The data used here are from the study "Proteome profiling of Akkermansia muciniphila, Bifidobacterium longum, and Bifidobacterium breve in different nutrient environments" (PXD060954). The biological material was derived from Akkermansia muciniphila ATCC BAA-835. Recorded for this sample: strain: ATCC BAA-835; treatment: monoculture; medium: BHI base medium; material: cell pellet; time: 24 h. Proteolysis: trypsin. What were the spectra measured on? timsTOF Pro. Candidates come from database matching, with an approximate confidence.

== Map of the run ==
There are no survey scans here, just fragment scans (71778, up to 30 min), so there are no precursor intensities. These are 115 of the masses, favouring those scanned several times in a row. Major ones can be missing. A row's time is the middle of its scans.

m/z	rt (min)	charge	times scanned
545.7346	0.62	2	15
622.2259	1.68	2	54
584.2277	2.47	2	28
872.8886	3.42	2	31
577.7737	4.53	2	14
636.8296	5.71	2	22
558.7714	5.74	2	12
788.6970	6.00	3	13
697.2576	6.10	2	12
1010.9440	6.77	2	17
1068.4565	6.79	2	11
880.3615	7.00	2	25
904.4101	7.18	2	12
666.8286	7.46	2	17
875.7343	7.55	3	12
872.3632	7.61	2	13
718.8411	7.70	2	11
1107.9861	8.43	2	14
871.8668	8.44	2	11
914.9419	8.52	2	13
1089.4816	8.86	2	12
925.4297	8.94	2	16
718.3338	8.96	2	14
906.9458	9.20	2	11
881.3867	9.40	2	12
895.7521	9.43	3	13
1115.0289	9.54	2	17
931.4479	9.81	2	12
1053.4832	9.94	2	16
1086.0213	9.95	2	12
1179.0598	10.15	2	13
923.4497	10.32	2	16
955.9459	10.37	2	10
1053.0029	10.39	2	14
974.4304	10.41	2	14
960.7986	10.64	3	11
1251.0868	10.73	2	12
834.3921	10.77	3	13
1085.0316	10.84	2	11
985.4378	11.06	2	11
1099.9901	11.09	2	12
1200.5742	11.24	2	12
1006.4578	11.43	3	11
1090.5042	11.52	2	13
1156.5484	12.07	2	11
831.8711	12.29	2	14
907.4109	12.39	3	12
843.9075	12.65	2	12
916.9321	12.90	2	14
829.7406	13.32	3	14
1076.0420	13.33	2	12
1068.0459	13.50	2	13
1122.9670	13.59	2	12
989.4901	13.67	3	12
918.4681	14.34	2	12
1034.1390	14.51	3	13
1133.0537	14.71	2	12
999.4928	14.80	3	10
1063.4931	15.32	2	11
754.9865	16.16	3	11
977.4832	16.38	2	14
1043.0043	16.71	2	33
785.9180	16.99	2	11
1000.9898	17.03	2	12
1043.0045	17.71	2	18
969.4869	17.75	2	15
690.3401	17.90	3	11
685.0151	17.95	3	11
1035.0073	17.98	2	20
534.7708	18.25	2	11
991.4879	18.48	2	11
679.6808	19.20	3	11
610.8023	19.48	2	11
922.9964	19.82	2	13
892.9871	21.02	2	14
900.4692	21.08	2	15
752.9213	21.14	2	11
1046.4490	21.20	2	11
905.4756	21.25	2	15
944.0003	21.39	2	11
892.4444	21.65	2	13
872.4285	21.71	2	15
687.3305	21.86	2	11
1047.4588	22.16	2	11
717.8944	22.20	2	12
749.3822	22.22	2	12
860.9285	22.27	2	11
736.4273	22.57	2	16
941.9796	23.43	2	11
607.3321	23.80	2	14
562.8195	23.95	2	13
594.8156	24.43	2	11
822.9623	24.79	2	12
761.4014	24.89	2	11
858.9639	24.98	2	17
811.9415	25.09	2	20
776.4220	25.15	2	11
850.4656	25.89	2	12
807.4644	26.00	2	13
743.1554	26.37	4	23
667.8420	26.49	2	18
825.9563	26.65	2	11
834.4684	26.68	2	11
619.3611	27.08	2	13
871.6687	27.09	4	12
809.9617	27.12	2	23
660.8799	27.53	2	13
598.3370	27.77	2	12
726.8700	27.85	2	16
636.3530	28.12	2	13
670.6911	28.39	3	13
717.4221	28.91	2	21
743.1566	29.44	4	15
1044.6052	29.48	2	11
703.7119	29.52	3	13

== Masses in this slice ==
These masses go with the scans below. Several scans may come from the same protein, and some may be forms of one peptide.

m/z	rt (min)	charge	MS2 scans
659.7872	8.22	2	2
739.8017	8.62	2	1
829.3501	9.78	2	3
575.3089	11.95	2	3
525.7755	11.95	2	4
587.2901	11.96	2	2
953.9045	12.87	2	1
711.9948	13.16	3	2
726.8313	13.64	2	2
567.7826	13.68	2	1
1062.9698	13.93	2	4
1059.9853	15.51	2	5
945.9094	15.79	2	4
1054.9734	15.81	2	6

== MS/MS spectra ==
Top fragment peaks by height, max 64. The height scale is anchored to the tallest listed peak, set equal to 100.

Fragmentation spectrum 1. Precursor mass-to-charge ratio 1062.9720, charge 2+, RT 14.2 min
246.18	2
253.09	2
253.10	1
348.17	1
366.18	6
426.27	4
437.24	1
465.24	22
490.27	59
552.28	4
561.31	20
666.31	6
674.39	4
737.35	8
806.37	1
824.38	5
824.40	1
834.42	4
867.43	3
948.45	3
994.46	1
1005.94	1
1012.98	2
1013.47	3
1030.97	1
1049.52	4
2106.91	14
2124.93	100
Candidate: HDIVSNASC(triox)TTNC(cam)LAPM(ox)VK [0.80]; else other [0.20]
Interpreted peaks:
246.18	2	y2
253.09	2	b2
253.10	1	?
348.17	1	b3-H2O
366.18	6	b3
426.27	4	y4-CH4SO
437.24	1	?
465.24	22	b4
490.27	59	y4
552.28	4	b5
561.31	20	y5
666.31	6	b6
674.39	4	y6
737.35	8	b7
806.37	1	b8-H2O
824.38	5	?
824.40	1	b8
834.42	4	y7
867.43	3	?
948.45	3	y8
994.46	1	?
1005.94	1	?
1012.98	2	?
1013.47	3	?
1030.97	1	parent-CH4SO^2
1049.52	4	y9
2106.91	14	?
2124.93	100	parent

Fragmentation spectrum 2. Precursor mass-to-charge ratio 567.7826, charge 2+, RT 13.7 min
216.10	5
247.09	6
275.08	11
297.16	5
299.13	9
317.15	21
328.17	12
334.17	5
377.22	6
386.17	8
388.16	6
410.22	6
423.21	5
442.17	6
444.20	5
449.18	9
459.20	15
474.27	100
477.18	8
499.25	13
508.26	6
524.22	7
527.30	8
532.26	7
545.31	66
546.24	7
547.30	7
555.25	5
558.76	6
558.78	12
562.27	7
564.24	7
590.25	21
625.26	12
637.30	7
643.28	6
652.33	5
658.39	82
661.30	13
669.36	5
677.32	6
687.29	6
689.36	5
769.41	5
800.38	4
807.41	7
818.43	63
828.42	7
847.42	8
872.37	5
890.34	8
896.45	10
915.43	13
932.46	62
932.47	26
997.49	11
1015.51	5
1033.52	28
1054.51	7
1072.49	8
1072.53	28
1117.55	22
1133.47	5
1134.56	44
Candidate: TTNC(cam)LAPMVK [0.99]
Interpreted peaks:
216.10	5	int(TN)
247.09	6	?
275.08	11	?
297.16	5	?
299.13	9	b3-H2O
317.15	21	b3
328.17	12	?
334.17	5	?
377.22	6	y3
386.17	8	?
388.16	6	int(NC(cam)L)
410.22	6	?
423.21	5	?
442.17	6	?
444.20	5	?
449.18	9	a4
459.20	15	int(NC(cam)LA)
474.27	100	y4
477.18	8	b4
499.25	13	?
508.26	6	y9-H2O^2
524.22	7	?
527.30	8	?
532.26	7	?
545.31	66	y5
546.24	7	?
547.30	7	?
555.25	5	?
558.76	6	?
558.78	12	parent-H2O^2
562.27	7	?
564.24	7	?
590.25	21	?
625.26	12	?
637.30	7	?
643.28	6	?
652.33	5	?
658.39	82	y6
661.30	13	b6
669.36	5	?
677.32	6	?
687.29	6	?
689.36	5	?
769.41	5	?
800.38	4	?
807.41	7	?
818.43	63	y7
828.42	7	?
847.42	8	?
872.37	5	b8-NH3
890.34	8	?
896.45	10	?
915.43	13	?
932.46	62	?
932.47	26	y8
997.49	11	?
1015.51	5	y9-H2O
1033.52	28	y9
1054.51	7	?
1072.49	8	?
1072.53	28	?
1117.55	22	?
1133.47	5	?
1134.56	44	parent

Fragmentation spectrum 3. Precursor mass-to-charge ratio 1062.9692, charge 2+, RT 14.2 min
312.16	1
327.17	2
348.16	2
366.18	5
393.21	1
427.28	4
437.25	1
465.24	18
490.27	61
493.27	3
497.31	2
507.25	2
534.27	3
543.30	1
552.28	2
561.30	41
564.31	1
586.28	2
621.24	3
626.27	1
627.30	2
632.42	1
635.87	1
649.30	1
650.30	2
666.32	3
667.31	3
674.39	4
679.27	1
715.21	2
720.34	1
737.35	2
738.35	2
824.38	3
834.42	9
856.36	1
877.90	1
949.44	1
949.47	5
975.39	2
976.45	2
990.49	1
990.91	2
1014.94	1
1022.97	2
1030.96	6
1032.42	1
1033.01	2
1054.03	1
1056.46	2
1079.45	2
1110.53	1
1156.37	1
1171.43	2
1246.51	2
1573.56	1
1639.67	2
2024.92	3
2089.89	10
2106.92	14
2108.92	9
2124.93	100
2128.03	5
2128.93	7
Candidate: HDIVSNASC(triox)TTNC(cam)LAPM(ox)VK [0.90]
Interpreted peaks:
312.16	1	?
327.17	2	?
348.16	2	?
366.18	5	b3
393.21	1	y3
427.28	4	?
437.25	1	a4
465.24	18	b4
490.27	61	y4
493.27	3	?
497.31	2	?
507.25	2	?
534.27	3	b5-H2O
543.30	1	?
552.28	2	b5
561.30	41	y5
564.31	1	?
586.28	2	?
621.24	3	?
626.27	1	?
627.30	2	?
632.42	1	?
635.87	1	?
649.30	1	b6-NH3
650.30	2	?
666.32	3	b6
667.31	3	?
674.39	4	y6
679.27	1	?
715.21	2	?
720.34	1	b7-NH3
737.35	2	b7
738.35	2	?
824.38	3	b8
834.42	9	y7
856.36	1	?
877.90	1	?
949.44	1	?
949.47	5	?
975.39	2	b9
976.45	2	?
990.49	1	?
990.91	2	?
1014.94	1	?
1022.97	2	?
1030.96	6	parent-CH4SO^2
1032.42	1	?
1033.01	2	?
1054.03	1	?
1056.46	2	?
1079.45	2	?
1110.53	1	?
1156.37	1	?
1171.43	2	?
1246.51	2	?
1573.56	1	?
1639.67	2	?
2024.92	3	?
2089.89	10	?
2106.92	14	?
2108.92	9	?
2124.93	100	parent
2128.03	5	?
2128.93	7	?

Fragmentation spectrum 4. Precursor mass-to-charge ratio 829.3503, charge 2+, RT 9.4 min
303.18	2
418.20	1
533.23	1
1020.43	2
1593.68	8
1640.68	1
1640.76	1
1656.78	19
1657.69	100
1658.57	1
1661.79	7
Candidate: GM(ox)MSTIHSYTN(deam)DQR [0.30]; else GMM(ox)STIHSYTN(deam)DQR [0.30]; else other [0.40]
The doubt is over which residue is modified.
Interpreted peaks under the best match:
303.18	2	y2
418.20	1	y3
533.23	1	y4
1020.43	2	?
1593.68	8	?
1640.68	1	?
1640.76	1	?
1656.78	19	?
1657.69	100	parent
1658.57	1	?
1661.79	7	?

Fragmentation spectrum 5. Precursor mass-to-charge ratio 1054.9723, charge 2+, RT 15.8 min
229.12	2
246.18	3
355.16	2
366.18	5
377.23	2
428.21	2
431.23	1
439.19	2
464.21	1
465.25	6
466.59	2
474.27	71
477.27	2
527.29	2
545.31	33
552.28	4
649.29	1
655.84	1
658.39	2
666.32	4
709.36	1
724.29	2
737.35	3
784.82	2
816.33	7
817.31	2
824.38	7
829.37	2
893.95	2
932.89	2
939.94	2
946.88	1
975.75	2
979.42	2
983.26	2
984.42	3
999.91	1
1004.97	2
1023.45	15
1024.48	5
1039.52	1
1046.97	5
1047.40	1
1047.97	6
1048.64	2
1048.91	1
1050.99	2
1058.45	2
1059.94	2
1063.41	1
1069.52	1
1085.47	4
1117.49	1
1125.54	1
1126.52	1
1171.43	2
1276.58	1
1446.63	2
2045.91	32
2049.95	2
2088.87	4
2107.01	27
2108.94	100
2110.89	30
Compared with scan 3, the neutral mass is about 15.99 Da lighter. Recurring here: that scan's b3, b4, b5, b6, b7 and b8. Moved by the same mass: that scan's y4 to 474.27, y5 to 545.31, y6 to 658.39.
Candidate: HDIVSNASC(cam)TTNC(triox)LAPMVK [0.85]; else other [0.15]
Interpreted peaks:
229.12	2	?
246.18	3	y2
355.16	2	?
366.18	5	b3
377.23	2	?
428.21	2	?
431.23	1	?
439.19	2	?
464.21	1	?
465.25	6	b4
466.59	2	?
474.27	71	y4
477.27	2	?
527.29	2	?
545.31	33	y5
552.28	4	b5
649.29	1	b6-NH3
655.84	1	?
658.39	2	y6
666.32	4	b6
709.36	1	a7
724.29	2	?
737.35	3	b7
784.82	2	?
816.33	7	?
817.31	2	?
824.38	7	b8
829.37	2	?
893.95	2	?
932.89	2	?
939.94	2	?
946.88	1	?
975.75	2	?
979.42	2	?
983.26	2	?
984.42	3	b9
999.91	1	?
1004.97	2	?
1023.45	15	?
1024.48	5	y9
1039.52	1	?
1046.97	5	?
1047.40	1	?
1047.97	6	?
1048.64	2	?
1048.91	1	?
1050.99	2	?
1058.45	2	?
1059.94	2	?
1063.41	1	?
1069.52	1	?
1085.47	4	b10
1117.49	1	?
1125.54	1	y10
1126.52	1	?
1171.43	2	?
1276.58	1	?
1446.63	2	?
2045.91	32	?
2049.95	2	?
2088.87	4	?
2107.01	27	?
2108.94	100	parent
2110.89	30	?

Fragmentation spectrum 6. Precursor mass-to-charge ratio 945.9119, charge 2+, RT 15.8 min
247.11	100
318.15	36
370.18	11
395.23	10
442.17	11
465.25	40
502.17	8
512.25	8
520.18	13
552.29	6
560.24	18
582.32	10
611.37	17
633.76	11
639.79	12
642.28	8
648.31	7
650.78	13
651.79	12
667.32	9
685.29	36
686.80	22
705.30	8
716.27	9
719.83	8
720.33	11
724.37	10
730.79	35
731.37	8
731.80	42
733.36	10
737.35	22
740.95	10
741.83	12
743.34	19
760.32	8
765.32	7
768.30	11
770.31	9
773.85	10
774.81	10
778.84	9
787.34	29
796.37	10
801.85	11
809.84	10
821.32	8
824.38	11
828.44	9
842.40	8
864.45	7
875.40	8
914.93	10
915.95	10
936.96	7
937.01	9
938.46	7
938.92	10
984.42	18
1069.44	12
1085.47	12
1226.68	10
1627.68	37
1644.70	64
Relative to scan 5, the neutral mass is about 218.12 Da lighter. Recurring here: that scan's b4, b5, b7, b8, b9 and b10.
Candidate: HDIVSNASC(cam)TTNC(cam)LAPM [0.99]
Interpreted peaks:
247.11	100	y2
318.15	36	y3
370.18	11	?
395.23	10	?
442.17	11	?
465.25	40	b4
502.17	8	?
512.25	8	?
520.18	13	?
552.29	6	b5
560.24	18	?
582.32	10	?
611.37	17	?
633.76	11	?
639.79	12	?
642.28	8	b12-NH3^2
648.31	7	b6-H2O
650.78	13	b12^2
651.79	12	?
667.32	9	?
685.29	36	?
686.80	22	?
705.30	8	y6
716.27	9	?
719.83	8	?
720.33	11	b7-NH3
724.37	10	?
730.79	35	b13^2
731.37	8	?
731.80	42	?
733.36	10	?
737.35	22	b7
740.95	10	?
741.83	12	?
743.34	19	?
760.32	8	?
765.32	7	?
768.30	11	?
770.31	9	?
773.85	10	?
774.81	10	?
778.84	9	b14-NH3^2
787.34	29	b14^2
796.37	10	?
801.85	11	?
809.84	10	?
821.32	8	?
824.38	11	b8
828.44	9	?
842.40	8	?
864.45	7	?
875.40	8	?
914.93	10	?
915.95	10	?
936.96	7	?
937.01	9	?
938.46	7	?
938.92	10	?
984.42	18	b9
1069.44	12	?
1085.47	12	b10
1226.68	10	?
1627.68	37	b15-NH3
1644.70	64	b15

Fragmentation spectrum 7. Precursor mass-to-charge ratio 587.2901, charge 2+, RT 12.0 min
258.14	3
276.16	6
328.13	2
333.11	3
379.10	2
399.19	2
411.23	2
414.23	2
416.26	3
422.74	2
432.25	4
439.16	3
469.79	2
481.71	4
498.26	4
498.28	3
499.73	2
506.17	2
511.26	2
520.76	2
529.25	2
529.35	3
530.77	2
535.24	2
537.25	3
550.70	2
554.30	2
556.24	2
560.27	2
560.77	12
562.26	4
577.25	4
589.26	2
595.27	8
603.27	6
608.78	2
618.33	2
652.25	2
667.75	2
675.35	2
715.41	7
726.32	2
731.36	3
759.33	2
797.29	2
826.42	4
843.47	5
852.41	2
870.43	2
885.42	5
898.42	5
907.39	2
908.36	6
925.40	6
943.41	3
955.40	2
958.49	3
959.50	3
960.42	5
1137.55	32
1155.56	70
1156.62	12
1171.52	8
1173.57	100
Candidate: no reliable match

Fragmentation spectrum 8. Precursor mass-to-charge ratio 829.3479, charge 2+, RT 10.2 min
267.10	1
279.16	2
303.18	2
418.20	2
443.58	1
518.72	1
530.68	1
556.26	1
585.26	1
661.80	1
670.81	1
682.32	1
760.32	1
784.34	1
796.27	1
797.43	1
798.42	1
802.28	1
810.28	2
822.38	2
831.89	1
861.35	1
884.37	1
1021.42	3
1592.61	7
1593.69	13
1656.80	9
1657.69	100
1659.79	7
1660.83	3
Candidate: GMM(ox)STIHSYTN(deam)DQR [0.45]; else GM(ox)MSTIHSYTN(deam)DQR [0.40]; else other [0.15]
The doubt is over which residue is modified.
Interpreted peaks under the best match:
267.10	1	?
279.16	2	?
303.18	2	y2
418.20	2	y3
443.58	1	?
518.72	1	?
530.68	1	?
556.26	1	?
585.26	1	?
661.80	1	y11^2
670.81	1	?
682.32	1	?
760.32	1	?
784.34	1	?
796.27	1	?
797.43	1	?
798.42	1	?
802.28	1	?
810.28	2	?
822.38	2	?
831.89	1	?
861.35	1	b8
884.37	1	y7
1021.42	3	y8
1592.61	7	?
1593.69	13	?
1656.80	9	?
1657.69	100	parent
1659.79	7	?
1660.83	3	?

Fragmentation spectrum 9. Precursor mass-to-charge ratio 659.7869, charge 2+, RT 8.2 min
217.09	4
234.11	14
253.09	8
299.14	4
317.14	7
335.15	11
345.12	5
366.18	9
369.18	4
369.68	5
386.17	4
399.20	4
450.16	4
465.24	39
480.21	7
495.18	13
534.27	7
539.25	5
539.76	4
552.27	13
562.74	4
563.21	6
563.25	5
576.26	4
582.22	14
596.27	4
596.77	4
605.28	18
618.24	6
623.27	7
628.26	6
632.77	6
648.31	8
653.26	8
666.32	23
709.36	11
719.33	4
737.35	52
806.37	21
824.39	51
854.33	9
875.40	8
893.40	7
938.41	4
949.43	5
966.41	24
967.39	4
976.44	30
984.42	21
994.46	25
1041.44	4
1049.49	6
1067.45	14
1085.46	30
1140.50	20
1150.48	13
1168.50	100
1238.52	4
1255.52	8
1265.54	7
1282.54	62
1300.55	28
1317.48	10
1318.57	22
Compared with scan 6, this peptide measures about 572.25 Da lighter. Shared peaks include scan 6's b4, b5, b7, b8, b9 and b10.
Candidate: HDIVSNASC(cam)TTN [0.99]
Interpreted peaks:
217.09	4	y2-NH3
234.11	14	y2
253.09	8	b2
299.14	4	?
317.14	7	y3-H2O
335.15	11	y3
345.12	5	?
366.18	9	b3
369.18	4	b7^2
369.68	5	?
386.17	4	?
399.20	4	?
450.16	4	int(SC(cam)TT)
465.24	39	b4
480.21	7	?
495.18	13	y4
534.27	7	b5-H2O
539.25	5	?
539.76	4	?
552.27	13	b5
562.74	4	?
563.21	6	?
563.25	5	?
576.26	4	?
582.22	14	y5
596.27	4	?
596.77	4	?
605.28	18	?
618.24	6	?
623.27	7	?
628.26	6	?
632.77	6	?
648.31	8	b6-H2O
653.26	8	y6
666.32	23	b6
709.36	11	a7
719.33	4	?
737.35	52	b7
806.37	21	b8-H2O
824.39	51	b8
854.33	9	y8
875.40	8	?
893.40	7	?
938.41	4	?
949.43	5	?
966.41	24	b9-H2O
967.39	4	b9-NH3
976.44	30	?
984.42	21	b9
994.46	25	?
1041.44	4	?
1049.49	6	?
1067.45	14	b10-H2O
1085.46	30	b10
1140.50	20	?
1150.48	13	?
1168.50	100	b11-H2O
1238.52	4	?
1255.52	8	?
1265.54	7	?
1282.54	62	?
1300.55	28	?
1317.48	10	?
1318.57	22	?

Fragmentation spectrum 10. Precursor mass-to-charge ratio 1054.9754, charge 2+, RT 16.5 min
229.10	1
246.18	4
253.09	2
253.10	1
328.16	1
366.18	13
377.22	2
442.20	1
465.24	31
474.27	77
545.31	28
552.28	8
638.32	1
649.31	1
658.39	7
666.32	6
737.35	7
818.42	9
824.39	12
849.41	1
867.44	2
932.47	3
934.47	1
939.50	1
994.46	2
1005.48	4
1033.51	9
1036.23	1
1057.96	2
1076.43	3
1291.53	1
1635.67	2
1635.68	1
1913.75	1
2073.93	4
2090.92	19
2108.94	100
The same precursor as scan 5. A modification may sit on another residue here, which would move the fragments between the two sites. The peaks in common include scan 5's b5, b6, b7, b8, y2, y4, y5 and y6.
Candidate: HDIVSNASC(triox)TTNC(cam)LAPMVK [0.90]
Interpreted peaks:
229.10	1	?
246.18	4	y2
253.09	2	b2
253.10	1	?
328.16	1	?
366.18	13	b3
377.22	2	y3
442.20	1	?
465.24	31	b4
474.27	77	y4
545.31	28	y5
552.28	8	b5
638.32	1	?
649.31	1	?
658.39	7	y6
666.32	6	b6
737.35	7	b7
818.42	9	y7
824.39	12	b8
849.41	1	?
867.44	2	?
932.47	3	y8
934.47	1	?
939.50	1	?
994.46	2	?
1005.48	4	?
1033.51	9	y9
1036.23	1	?
1057.96	2	?
1076.43	3	b10
1291.53	1	b12
1635.67	2	?
1635.68	1	b15
1913.75	1	?
2073.93	4	?
2090.92	19	?
2108.94	100	parent

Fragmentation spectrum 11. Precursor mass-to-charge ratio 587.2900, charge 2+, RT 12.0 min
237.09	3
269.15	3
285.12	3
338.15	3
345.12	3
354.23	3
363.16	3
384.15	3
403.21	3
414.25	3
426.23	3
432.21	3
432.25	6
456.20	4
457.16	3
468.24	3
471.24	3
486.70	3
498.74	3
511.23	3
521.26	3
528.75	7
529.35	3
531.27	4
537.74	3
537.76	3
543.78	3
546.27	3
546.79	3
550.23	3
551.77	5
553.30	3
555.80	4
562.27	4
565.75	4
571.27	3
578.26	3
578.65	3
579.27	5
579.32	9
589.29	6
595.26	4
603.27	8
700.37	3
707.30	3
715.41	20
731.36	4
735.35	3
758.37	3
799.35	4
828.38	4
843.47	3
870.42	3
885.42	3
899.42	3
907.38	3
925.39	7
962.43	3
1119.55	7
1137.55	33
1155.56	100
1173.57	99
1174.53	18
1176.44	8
Candidate: VLDDKFGVEK plus an aluminium ion in place of three protons (+23.958 Da), site not determined [0.40]; else other [0.60]
Interpreted peaks:
237.09	3	?
269.15	3	?
285.12	3	?
338.15	3	?
345.12	3	?
354.23	3	?
363.16	3	b6-NH3^2
384.15	3	?
403.21	3	?
414.25	3	?
426.23	3	?
432.21	3	?
432.25	6	y4
456.20	4	?
457.16	3	?
468.24	3	?
471.24	3	?
486.70	3	?
498.74	3	?
511.23	3	?
521.26	3	?
528.75	7	y9-H2O^2
529.35	3	?
531.27	4	?
537.74	3	?
537.76	3	y9^2
543.78	3	?
546.27	3	?
546.79	3	?
550.23	3	?
551.77	5	?
553.30	3	?
555.80	4	?
562.27	4	?
565.75	4	?
571.27	3	?
578.26	3	?
578.65	3	?
579.27	5	?
579.32	9	y5
589.29	6	?
595.26	4	b5
603.27	8	?
700.37	3	?
707.30	3	?
715.41	20	?
731.36	4	?
735.35	3	?
758.37	3	?
799.35	4	b7
828.38	4	y7-H2O
843.47	3	?
870.42	3	?
885.42	3	?
899.42	3	?
907.38	3	?
925.39	7	?
962.43	3	?
1119.55	7	?
1137.55	33	?
1155.56	100	?
1173.57	99	parent
1174.53	18	?
1176.44	8	?

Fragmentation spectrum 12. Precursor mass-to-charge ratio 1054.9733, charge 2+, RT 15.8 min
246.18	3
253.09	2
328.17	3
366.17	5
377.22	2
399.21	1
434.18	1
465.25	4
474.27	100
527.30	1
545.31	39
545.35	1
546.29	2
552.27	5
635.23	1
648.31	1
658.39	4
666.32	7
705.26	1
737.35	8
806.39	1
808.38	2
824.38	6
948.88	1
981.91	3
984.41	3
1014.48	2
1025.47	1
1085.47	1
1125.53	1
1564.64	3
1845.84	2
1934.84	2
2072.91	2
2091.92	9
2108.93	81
The same precursor as scan 5 and at about the same time. The peaks in common include that scan's b8, b9, b10, y2, y4, y5, y6 and y10.
Candidate: HDIVSNASC(cam)TTNC(triox)LAPMVK [0.85]; else other [0.15]
Interpreted peaks:
246.18	3	y2
253.09	2	b2
328.17	3	int(PMV)
366.17	5	b3
377.22	2	y3
399.21	1	int(APMV)
434.18	1	?
465.25	4	b4
474.27	100	y4
527.30	1	?
545.31	39	y5
545.35	1	?
546.29	2	?
552.27	5	b5
635.23	1	?
648.31	1	b6-H2O
658.39	4	y6
666.32	7	b6
705.26	1	?
737.35	8	b7
806.39	1	b8-H2O
808.38	2	?
824.38	6	b8
948.88	1	?
981.91	3	b18^2
984.41	3	b9
1014.48	2	?
1025.47	1	?
1085.47	1	b10
1125.53	1	y10
1564.64	3	b14
1845.84	2	?
1934.84	2	?
2072.91	2	?
2091.92	9	?
2108.93	81	parent

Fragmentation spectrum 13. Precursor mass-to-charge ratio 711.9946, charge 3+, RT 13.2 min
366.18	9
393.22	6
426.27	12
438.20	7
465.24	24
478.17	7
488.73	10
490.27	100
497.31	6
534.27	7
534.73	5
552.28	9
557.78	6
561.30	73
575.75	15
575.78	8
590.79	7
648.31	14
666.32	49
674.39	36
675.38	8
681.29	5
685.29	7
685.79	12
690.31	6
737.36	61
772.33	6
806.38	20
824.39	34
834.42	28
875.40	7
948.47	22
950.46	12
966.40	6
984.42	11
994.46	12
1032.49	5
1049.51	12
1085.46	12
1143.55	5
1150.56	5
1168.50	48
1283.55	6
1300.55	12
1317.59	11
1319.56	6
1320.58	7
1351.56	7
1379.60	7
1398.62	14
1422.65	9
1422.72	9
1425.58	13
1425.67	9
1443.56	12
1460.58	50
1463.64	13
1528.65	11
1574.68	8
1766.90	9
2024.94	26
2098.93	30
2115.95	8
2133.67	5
Against scan 3, this peptide measures about 9.04 Da heavier. The peaks in common include that scan's b6, b7, b8, y3, y4, y5, y6 and y7. Shifted by that mass: scan 3's b9 to 984.42.
Candidate: HDIVSNASC(cam)TTNC(cam)LAPM(ox)VK [0.99]
Interpreted peaks:
366.18	9	b3
393.22	6	y3
426.27	12	y4-CH4SO
438.20	7	?
465.24	24	b4
478.17	7	?
488.73	10	?
490.27	100	y4
497.31	6	y5-CH4SO
534.27	7	b5-H2O
534.73	5	b10-NH3^2
552.28	9	b5
557.78	6	?
561.30	73	y5
575.75	15	?
575.78	8	y10^2
590.79	7	?
648.31	14	b6-H2O
666.32	49	b6
674.39	36	y6
675.38	8	?
681.29	5	?
685.29	7	?
685.79	12	?
690.31	6	y12-H2O^2
737.36	61	b7
772.33	6	?
806.38	20	b8-H2O
824.39	34	b8
834.42	28	y7
875.40	7	?
948.47	22	y8
950.46	12	?
966.40	6	b9-H2O
984.42	11	b9
994.46	12	?
1032.49	5	y9-NH3
1049.51	12	y9
1085.46	12	b10
1143.55	5	?
1150.56	5	y10
1168.50	48	b11-H2O
1283.55	6	?
1300.55	12	b12
1317.59	11	?
1319.56	6	?
1320.58	7	?
1351.56	7	?
1379.60	7	y12-H2O
1398.62	14	?
1422.65	9	?
1422.72	9	?
1425.58	13	?
1425.67	9	?
1443.56	12	b13-NH3
1460.58	50	b13
1463.64	13	?
1528.65	11	?
1574.68	8	?
1766.90	9	?
2024.94	26	?
2098.93	30	?
2115.95	8	?
2133.67	5	?

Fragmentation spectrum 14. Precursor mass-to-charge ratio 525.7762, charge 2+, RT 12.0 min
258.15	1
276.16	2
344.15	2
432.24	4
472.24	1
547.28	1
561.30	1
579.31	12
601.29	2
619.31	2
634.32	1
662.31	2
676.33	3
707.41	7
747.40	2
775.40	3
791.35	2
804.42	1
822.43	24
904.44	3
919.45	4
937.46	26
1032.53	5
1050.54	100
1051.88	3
Candidate: LDDKFGVEK [0.99]
Interpreted peaks:
258.15	1	y2-H2O
276.16	2	y2
344.15	2	b3
432.24	4	y4
472.24	1	b4
547.28	1	?
561.30	1	y5-H2O
579.31	12	y5
601.29	2	b5-H2O
619.31	2	b5
634.32	1	?
662.31	2	?
676.33	3	b6
707.41	7	y6
747.40	2	a7
775.40	3	b7
791.35	2	?
804.42	1	y7-H2O
822.43	24	y7
904.44	3	b8
919.45	4	y8-H2O
937.46	26	y8
1032.53	5	?
1050.54	100	parent
1051.88	3	?

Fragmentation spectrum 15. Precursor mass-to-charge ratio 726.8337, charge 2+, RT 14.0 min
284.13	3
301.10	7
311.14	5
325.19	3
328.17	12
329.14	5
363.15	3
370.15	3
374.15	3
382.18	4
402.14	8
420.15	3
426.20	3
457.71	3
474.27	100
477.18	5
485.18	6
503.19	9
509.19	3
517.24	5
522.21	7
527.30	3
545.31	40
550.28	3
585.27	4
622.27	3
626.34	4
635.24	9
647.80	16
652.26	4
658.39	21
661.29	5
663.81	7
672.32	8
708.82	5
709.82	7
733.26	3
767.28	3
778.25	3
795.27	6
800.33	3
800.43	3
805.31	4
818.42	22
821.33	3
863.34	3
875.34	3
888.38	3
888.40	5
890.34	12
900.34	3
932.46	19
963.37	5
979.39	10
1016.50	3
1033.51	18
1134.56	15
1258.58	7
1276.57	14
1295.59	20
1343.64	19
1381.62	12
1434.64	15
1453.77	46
Compared with scan 2, the neutral mass is about 318.10 Da heavier. Shared peaks include scan 2's y4, y5, y6, y7, y8 and y9. Moved by the same mass: scan 2's b3 to 635.24 (b6 here), b4 to 795.27 (b7 here), b6 to 979.39 (b9 here).
Candidate: ASC(cam)TTNC(cam)LAPMVK [0.99]
Interpreted peaks:
284.13	3	?
301.10	7	b3-H2O
311.14	5	?
325.19	3	?
328.17	12	int(PMV)
329.14	5	?
363.15	3	?
370.15	3	?
374.15	3	?
382.18	4	?
402.14	8	b4-H2O
420.15	3	?
426.20	3	?
457.71	3	?
474.27	100	y4
477.18	5	int(C(cam)TTN)
485.18	6	?
503.19	9	b5-H2O
509.19	3	?
517.24	5	?
522.21	7	?
527.30	3	?
545.31	40	y5
550.28	3	?
585.27	4	?
622.27	3	?
626.34	4	?
635.24	9	b6
647.80	16	y11^2
652.26	4	?
658.39	21	y6
661.29	5	?
663.81	7	?
672.32	8	?
708.82	5	?
709.82	7	?
733.26	3	?
767.28	3	a7
778.25	3	b7-NH3
795.27	6	b7
800.33	3	?
800.43	3	?
805.31	4	?
818.42	22	y7
821.33	3	?
863.34	3	?
875.34	3	?
888.38	3	?
888.40	5	?
890.34	12	b8-H2O
900.34	3	?
932.46	19	y8
963.37	5	?
979.39	10	b9
1016.50	3	y9-NH3
1033.51	18	y9
1134.56	15	y10
1258.58	7	?
1276.57	14	y11-H2O
1295.59	20	?
1343.64	19	?
1381.62	12	y12
1434.64	15	?
1453.77	46	?

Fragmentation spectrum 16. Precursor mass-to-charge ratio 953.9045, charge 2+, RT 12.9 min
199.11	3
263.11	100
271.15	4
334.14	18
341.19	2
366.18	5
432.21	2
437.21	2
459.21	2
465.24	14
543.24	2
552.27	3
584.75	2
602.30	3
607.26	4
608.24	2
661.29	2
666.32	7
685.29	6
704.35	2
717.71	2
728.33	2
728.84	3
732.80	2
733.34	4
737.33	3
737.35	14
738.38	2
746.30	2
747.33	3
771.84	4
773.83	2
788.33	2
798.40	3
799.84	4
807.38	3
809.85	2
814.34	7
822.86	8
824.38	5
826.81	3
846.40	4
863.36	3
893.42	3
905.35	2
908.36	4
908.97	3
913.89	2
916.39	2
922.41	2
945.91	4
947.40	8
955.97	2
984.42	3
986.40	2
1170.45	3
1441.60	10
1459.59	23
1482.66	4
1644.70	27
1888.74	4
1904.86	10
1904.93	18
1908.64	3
Against scan 6, the neutral mass is about 15.99 Da heavier. Shared peaks include that scan's b4, b7, b8, b9 and b15. Shifted by that mass: that scan's y2 to 263.11, y3 to 334.14.
Candidate: HDIVSNASC(cam)TTNC(cam)LAPM(ox) [0.90]; else HDIVSNASC(cam)TTNC(cam)LAP(ox)M [0.10]
The doubt is over which residue is modified.
Interpreted peaks under the best match:
199.11	3	y2-CH4SO
263.11	100	y2
271.15	4	?
334.14	18	y3
341.19	2	?
366.18	5	b3
432.21	2	?
437.21	2	?
459.21	2	?
465.24	14	b4
543.24	2	b10^2
552.27	3	b5
584.75	2	b11-H2O^2
602.30	3	?
607.26	4	y5
608.24	2	?
661.29	2	?
666.32	7	b6
685.29	6	?
704.35	2	?
717.71	2	?
728.33	2	?
728.84	3	?
732.80	2	?
733.34	4	?
737.33	3	?
737.35	14	b7
738.38	2	?
746.30	2	?
747.33	3	?
771.84	4	?
773.83	2	?
788.33	2	?
798.40	3	?
799.84	4	?
807.38	3	b8-NH3
809.85	2	?
814.34	7	b15-NH3^2
822.86	8	b15^2
824.38	5	b8
826.81	3	?
846.40	4	?
863.36	3	?
893.42	3	?
905.35	2	?
908.36	4	?
908.97	3	?
913.89	2	?
916.39	2	?
922.41	2	?
945.91	4	?
947.40	8	?
955.97	2	?
984.42	3	b9
986.40	2	?
1170.45	3	y10
1441.60	10	?
1459.59	23	?
1482.66	4	?
1644.70	27	b15
1888.74	4	?
1904.86	10	?
1904.93	18	?
1908.64	3	?

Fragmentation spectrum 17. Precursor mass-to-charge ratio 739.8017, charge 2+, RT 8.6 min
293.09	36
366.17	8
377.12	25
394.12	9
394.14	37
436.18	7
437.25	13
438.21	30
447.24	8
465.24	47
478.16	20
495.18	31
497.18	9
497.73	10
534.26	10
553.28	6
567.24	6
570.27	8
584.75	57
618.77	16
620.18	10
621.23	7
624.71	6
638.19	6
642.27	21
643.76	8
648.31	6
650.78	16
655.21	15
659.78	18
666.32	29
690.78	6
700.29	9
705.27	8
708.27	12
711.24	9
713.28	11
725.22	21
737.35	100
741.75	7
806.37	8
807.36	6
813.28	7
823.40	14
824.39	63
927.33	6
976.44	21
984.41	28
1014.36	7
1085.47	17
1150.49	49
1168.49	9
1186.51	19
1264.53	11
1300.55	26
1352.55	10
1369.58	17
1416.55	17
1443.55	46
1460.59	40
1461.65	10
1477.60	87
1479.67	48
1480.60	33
Against scan 9, this peptide measures about 160.03 Da heavier. The peaks in common include that scan's b3, b4, b6, b7, b8, b9 and b10. Shifted by that mass: that scan's y2 to 394.14 (y3 here), y3 to 495.18 (y4 here), y4 to 655.21 (y5 here), y6 to 813.28 (y7 here), y8 to 1014.36 (y9 here).
Candidate: HDIVSNASC(cam)TTNC(cam) [0.99]
Interpreted peaks:
293.09	36	y2
366.17	8	b3
377.12	25	y3-NH3
394.12	9	?
394.14	37	y3
436.18	7	?
437.25	13	?
438.21	30	?
447.24	8	b4-H2O
465.24	47	b4
478.16	20	y4-NH3
495.18	31	y4
497.18	9	?
497.73	10	?
534.26	10	b5-H2O
553.28	6	?
567.24	6	?
570.27	8	?
584.75	57	b11-H2O^2
618.77	16	?
620.18	10	?
621.23	7	?
624.71	6	?
638.19	6	y5-NH3
642.27	21	b12-NH3^2
643.76	8	?
648.31	6	b6-H2O
650.78	16	b12^2
655.21	15	y5
659.78	18	?
666.32	29	b6
690.78	6	?
700.29	9	?
705.27	8	?
708.27	12	?
711.24	9	?
713.28	11	?
725.22	21	y6-NH3
737.35	100	b7
741.75	7	?
806.37	8	b8-H2O
807.36	6	b8-NH3
813.28	7	y7
823.40	14	?
824.39	63	b8
927.33	6	y8
976.44	21	?
984.41	28	b9
1014.36	7	y9
1085.47	17	b10
1150.49	49	?
1168.49	9	b11-H2O
1186.51	19	b11
1264.53	11	?
1300.55	26	b12
1352.55	10	?
1369.58	17	?
1416.55	17	?
1443.55	46	?
1460.59	40	?
1461.65	10	?
1477.60	87	?
1479.67	48	?
1480.60	33	?

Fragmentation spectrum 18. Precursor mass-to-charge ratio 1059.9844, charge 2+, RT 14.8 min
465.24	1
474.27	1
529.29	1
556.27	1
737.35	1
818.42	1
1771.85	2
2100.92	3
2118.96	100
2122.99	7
Candidate: HDIVSNASC(cam)TTN(deam)C(cam)LAPMVK [0.45]; else HDIVSNASC(cam)TTNC(cam)LAPMVK with an M+1 precursor [0.10]; else other [0.45]
A deamidated peptide is hard to tell from a heavier isotope of the unmodified one.
Interpreted peaks under the best match:
465.24	1	b4
474.27	1	y4
529.29	1	?
556.27	1	?
737.35	1	b7
818.42	1	y7
1771.85	2	?
2100.92	3	?
2118.96	100	parent
2122.99	7	?

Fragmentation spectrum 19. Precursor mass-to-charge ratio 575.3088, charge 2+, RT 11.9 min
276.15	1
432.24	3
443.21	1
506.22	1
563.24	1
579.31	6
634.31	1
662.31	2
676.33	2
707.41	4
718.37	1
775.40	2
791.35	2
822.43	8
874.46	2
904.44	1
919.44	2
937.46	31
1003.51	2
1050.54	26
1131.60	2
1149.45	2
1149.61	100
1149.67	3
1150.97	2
Against scan 14, the neutral mass is about 99.07 Da heavier. Recurring here: that scan's y2, y4, y5, y6, y7 and y8. Moved by the same mass: scan 14's b3 to 443.21 (b4 here), b5 to 718.37 (b6 here), b6 to 775.40 (b7 here), b7 to 874.46 (b8 here), b8 to 1003.51 (b9 here).
Candidate: VLDDKFGVEK [0.99]
Interpreted peaks:
276.15	1	y2
432.24	3	y4
443.21	1	b4
506.22	1	int(DDKF)
563.24	1	?
579.31	6	y5
634.31	1	?
662.31	2	?
676.33	2	?
707.41	4	y6
718.37	1	b6
775.40	2	b7
791.35	2	?
822.43	8	y7
874.46	2	b8
904.44	1	?
919.44	2	y8-H2O
937.46	31	y8
1003.51	2	b9
1050.54	26	y9
1131.60	2	?
1149.45	2	?
1149.61	100	parent
1149.67	3	?
1150.97	2	?

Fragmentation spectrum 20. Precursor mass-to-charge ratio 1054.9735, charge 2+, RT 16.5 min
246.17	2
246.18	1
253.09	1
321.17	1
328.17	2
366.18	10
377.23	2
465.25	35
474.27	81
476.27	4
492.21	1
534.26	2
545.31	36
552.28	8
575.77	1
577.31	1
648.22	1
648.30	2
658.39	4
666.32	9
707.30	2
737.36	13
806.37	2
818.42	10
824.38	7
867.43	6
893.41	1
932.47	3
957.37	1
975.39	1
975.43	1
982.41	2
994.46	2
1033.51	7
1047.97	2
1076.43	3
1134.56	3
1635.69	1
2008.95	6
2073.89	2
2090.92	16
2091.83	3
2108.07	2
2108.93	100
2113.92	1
The same precursor as scan 12. A modification may sit on another residue here, which would move the fragments between the two sites. Shared peaks include scan 12's b6, b7, b8, y2, y3, y4, y5 and y6.
Candidate: HDIVSNASC(triox)TTNC(cam)LAPMVK [0.90]
Interpreted peaks:
246.17	2	?
246.18	1	y2
253.09	1	b2
321.17	1	?
328.17	2	int(PMV)
366.18	10	b3
377.23	2	y3
465.25	35	b4
474.27	81	y4
476.27	4	?
492.21	1	?
534.26	2	b5-H2O
545.31	36	y5
552.28	8	b5
575.77	1	?
577.31	1	?
648.22	1	?
648.30	2	b6-H2O
658.39	4	y6
666.32	9	b6
707.30	2	?
737.36	13	b7
806.37	2	b8-H2O
818.42	10	y7
824.38	7	b8
867.43	6	?
893.41	1	?
932.47	3	y8
957.37	1	b9-H2O
975.39	1	b9
975.43	1	?
982.41	2	?
994.46	2	?
1033.51	7	y9
1047.97	2	?
1076.43	3	b10
1134.56	3	y10
1635.69	1	b15
2008.95	6	?
2073.89	2	?
2090.92	16	?
2091.83	3	?
2108.07	2	?
2108.93	100	parent
2113.92	1	?

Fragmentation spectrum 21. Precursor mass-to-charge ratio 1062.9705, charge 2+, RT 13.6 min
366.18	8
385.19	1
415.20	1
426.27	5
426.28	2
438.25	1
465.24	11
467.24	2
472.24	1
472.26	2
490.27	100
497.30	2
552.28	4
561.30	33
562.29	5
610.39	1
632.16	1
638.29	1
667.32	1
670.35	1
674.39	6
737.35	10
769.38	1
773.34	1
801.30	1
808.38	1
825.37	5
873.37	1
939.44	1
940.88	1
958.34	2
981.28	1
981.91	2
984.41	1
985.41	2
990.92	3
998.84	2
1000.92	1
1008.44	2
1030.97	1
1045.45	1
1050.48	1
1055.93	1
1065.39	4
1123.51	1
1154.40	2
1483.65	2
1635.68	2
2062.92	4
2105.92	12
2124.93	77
Same precursor as scan 3. A modification may sit on another residue here, which would move the fragments between the two sites. The peaks in common include scan 3's b3, b4, b5, b7, y4, y5 and y6.
Candidate: HDIVSNASC(cam)TTNC(triox)LAPM(ox)VK [0.85]; else HDIVSNASC(cam)TTNC(triox)LAP(ox)MVK [0.05]
The doubt is over which residue is modified.
Interpreted peaks under the best match:
366.18	8	b3
385.19	1	?
415.20	1	int(APM(ox)V)
426.27	5	y4-CH4SO
426.28	2	?
438.25	1	?
465.24	11	b4
467.24	2	?
472.24	1	?
472.26	2	?
490.27	100	y4
497.30	2	y5-CH4SO
552.28	4	b5
561.30	33	y5
562.29	5	?
610.39	1	y6-CH4SO
632.16	1	?
638.29	1	?
667.32	1	?
670.35	1	?
674.39	6	y6
737.35	10	b7
769.38	1	?
773.34	1	?
801.30	1	?
808.38	1	?
825.37	5	y7
873.37	1	?
939.44	1	?
940.88	1	?
958.34	2	?
981.28	1	?
981.91	2	?
984.41	1	b9
985.41	2	?
990.92	3	?
998.84	2	?
1000.92	1	?
1008.44	2	?
1030.97	1	parent-CH4SO^2
1045.45	1	?
1050.48	1	?
1055.93	1	?
1065.39	4	?
1123.51	1	y10-H2O
1154.40	2	?
1483.65	2	?
1635.68	2	b15
2062.92	4	?
2105.92	12	?
2124.93	77	parent

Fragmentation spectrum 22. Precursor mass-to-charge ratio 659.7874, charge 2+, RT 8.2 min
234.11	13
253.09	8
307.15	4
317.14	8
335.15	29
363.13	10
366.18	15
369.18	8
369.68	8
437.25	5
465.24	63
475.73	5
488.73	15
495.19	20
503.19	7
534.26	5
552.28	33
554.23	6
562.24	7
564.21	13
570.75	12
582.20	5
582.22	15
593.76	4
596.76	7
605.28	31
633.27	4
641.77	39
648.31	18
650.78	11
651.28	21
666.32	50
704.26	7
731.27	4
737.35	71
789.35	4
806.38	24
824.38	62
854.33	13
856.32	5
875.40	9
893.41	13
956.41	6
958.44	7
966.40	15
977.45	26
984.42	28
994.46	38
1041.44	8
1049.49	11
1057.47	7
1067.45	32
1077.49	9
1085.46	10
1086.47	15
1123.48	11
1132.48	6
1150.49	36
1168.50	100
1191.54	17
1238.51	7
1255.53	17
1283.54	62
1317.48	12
Same precursor as scan 9 and at about the same time. The peaks in common include that scan's b8, b9, b10, y2, y3, y4, y5 and y8.
Candidate: HDIVSNASC(cam)TTN [0.99]
Interpreted peaks:
234.11	13	y2
253.09	8	b2
307.15	4	?
317.14	8	y3-H2O
335.15	29	y3
363.13	10	int(C(cam)TT)
366.18	15	b3
369.18	8	b7^2
369.68	8	?
437.25	5	a4
465.24	63	b4
475.73	5	?
488.73	15	?
495.19	20	y4
503.19	7	?
534.26	5	b5-H2O
552.28	33	b5
554.23	6	?
562.24	7	?
564.21	13	y5-H2O
570.75	12	?
582.20	5	?
582.22	15	y5
593.76	4	b11^2
596.76	7	?
605.28	31	?
633.27	4	?
641.77	39	?
648.31	18	b6-H2O
650.78	11	parent-H2O^2
651.28	21	parent-NH3^2
666.32	50	b6
704.26	7	?
731.27	4	?
737.35	71	b7
789.35	4	?
806.38	24	b8-H2O
824.38	62	b8
854.33	13	y8
856.32	5	?
875.40	9	?
893.41	13	?
956.41	6	a9
958.44	7	?
966.40	15	b9-H2O
977.45	26	?
984.42	28	b9
994.46	38	?
1041.44	8	?
1049.49	11	?
1057.47	7	a10
1067.45	32	b10-H2O
1077.49	9	?
1085.46	10	b10
1086.47	15	?
1123.48	11	?
1132.48	6	?
1150.49	36	?
1168.50	100	b11-H2O
1191.54	17	?
1238.51	7	?
1255.53	17	?
1283.54	62	?
1317.48	12	?

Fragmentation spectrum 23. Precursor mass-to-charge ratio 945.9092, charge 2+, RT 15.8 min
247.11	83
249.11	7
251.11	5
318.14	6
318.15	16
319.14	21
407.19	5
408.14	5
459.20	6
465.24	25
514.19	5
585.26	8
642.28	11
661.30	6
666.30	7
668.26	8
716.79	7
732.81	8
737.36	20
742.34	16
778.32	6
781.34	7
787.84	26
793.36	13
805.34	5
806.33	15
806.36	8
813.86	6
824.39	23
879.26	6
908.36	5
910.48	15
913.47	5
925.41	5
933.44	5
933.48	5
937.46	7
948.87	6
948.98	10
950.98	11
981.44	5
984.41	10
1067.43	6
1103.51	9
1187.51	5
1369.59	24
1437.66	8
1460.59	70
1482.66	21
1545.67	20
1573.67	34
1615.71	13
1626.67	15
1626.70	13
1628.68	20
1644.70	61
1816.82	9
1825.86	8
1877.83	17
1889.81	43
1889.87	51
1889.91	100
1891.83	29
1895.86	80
Same precursor as scan 6 and at about the same time. Recurring here: scan 6's b4, b7, b8, b9, b15, y2 and y3.
Candidate: HDIVSNASC(cam)TTNC(cam)LAPM [0.99]
Interpreted peaks:
247.11	83	y2
249.11	7	?
251.11	5	?
318.14	6	?
318.15	16	y3
319.14	21	?
407.19	5	?
408.14	5	?
459.20	6	int(NC(cam)LA)
465.24	25	b4
514.19	5	?
585.26	8	?
642.28	11	b12-NH3^2
661.30	6	?
666.30	7	?
668.26	8	?
716.79	7	?
732.81	8	?
737.36	20	b7
742.34	16	?
778.32	6	b14-H2O^2
781.34	7	?
787.84	26	?
793.36	13	?
805.34	5	?
806.33	15	?
806.36	8	y7
813.86	6	b15-H2O^2
824.39	23	b8
879.26	6	?
908.36	5	?
910.48	15	?
913.47	5	?
925.41	5	?
933.44	5	?
933.48	5	?
937.46	7	?
948.87	6	?
948.98	10	?
950.98	11	?
981.44	5	?
984.41	10	b9
1067.43	6	y9
1103.51	9	?
1187.51	5	?
1369.59	24	?
1437.66	8	?
1460.59	70	b13
1482.66	21	?
1545.67	20	a14
1573.67	34	b14
1615.71	13	?
1626.67	15	?
1626.70	13	b15-H2O
1628.68	20	?
1644.70	61	b15
1816.82	9	?
1825.86	8	?
1877.83	17	?
1889.81	43	?
1889.87	51	?
1889.91	100	?
1891.83	29	?
1895.86	80	?

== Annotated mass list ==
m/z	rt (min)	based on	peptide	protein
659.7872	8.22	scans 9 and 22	HDIVSNASC(cam)TTN	Glyceraldehyde-3-phosphate dehydrogenase (B2UKW7)
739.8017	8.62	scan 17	HDIVSNASC(cam)TTNC(cam)	Glyceraldehyde-3-phosphate dehydrogenase (B2UKW7)
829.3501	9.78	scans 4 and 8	GMM(ox)STIHSYTN(deam)DQR (site uncertain)	Glyceraldehyde-3-phosphate dehydrogenase (B2UKW7)
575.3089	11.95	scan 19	VLDDKFGVEK	Glyceraldehyde-3-phosphate dehydrogenase (B2UKW7)
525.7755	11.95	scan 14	LDDKFGVEK	Glyceraldehyde-3-phosphate dehydrogenase (B2UKW7)
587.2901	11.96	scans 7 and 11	VLDDKFGVEK and an aluminium ion in place of three protons (+23.958 Da), position not fixed by the fragments (only a guess)	Glyceraldehyde-3-phosphate dehydrogenase (B2UKW7), if the peptide is right
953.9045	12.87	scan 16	HDIVSNASC(cam)TTNC(cam)LAPM(ox) (site uncertain)	Glyceraldehyde-3-phosphate dehydrogenase (B2UKW7)
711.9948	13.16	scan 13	HDIVSNASC(cam)TTNC(cam)LAPM(ox)VK	Glyceraldehyde-3-phosphate dehydrogenase (B2UKW7)
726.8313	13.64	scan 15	ASC(cam)TTNC(cam)LAPMVK	Glyceraldehyde-3-phosphate dehydrogenase (B2UKW7)
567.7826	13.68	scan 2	TTNC(cam)LAPMVK	Glyceraldehyde-3-phosphate dehydrogenase (B2UKW7)
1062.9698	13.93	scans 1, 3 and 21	HDIVSNASC(triox)TTNC(cam)LAPM(ox)VK	Glyceraldehyde-3-phosphate dehydrogenase (B2UKW7)
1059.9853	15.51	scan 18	HDIVSNASC(cam)TTN(deam)C(cam)LAPMVK (only a guess)	Glyceraldehyde-3-phosphate dehydrogenase (B2UKW7), if the peptide is right
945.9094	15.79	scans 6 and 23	HDIVSNASC(cam)TTNC(cam)LAPM	Glyceraldehyde-3-phosphate dehydrogenase (B2UKW7)
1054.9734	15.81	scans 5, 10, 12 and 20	HDIVSNASC(triox)TTNC(cam)LAPMVK	Glyceraldehyde-3-phosphate dehydrogenase (B2UKW7)

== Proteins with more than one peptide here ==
- Scans 2, 3, 5, 6, 8, 9, 10, 12, 13, 14, 15, 16, 17, 19, 20, 21, 22 and 23: 9 peptides of Glyceraldehyde-3-phosphate dehydrogenase (Amuc_1417, B2UKW7). These scans cover residues 143-185 of its 341 residues. Scans 1, 4, 11 and 18 may belong here too.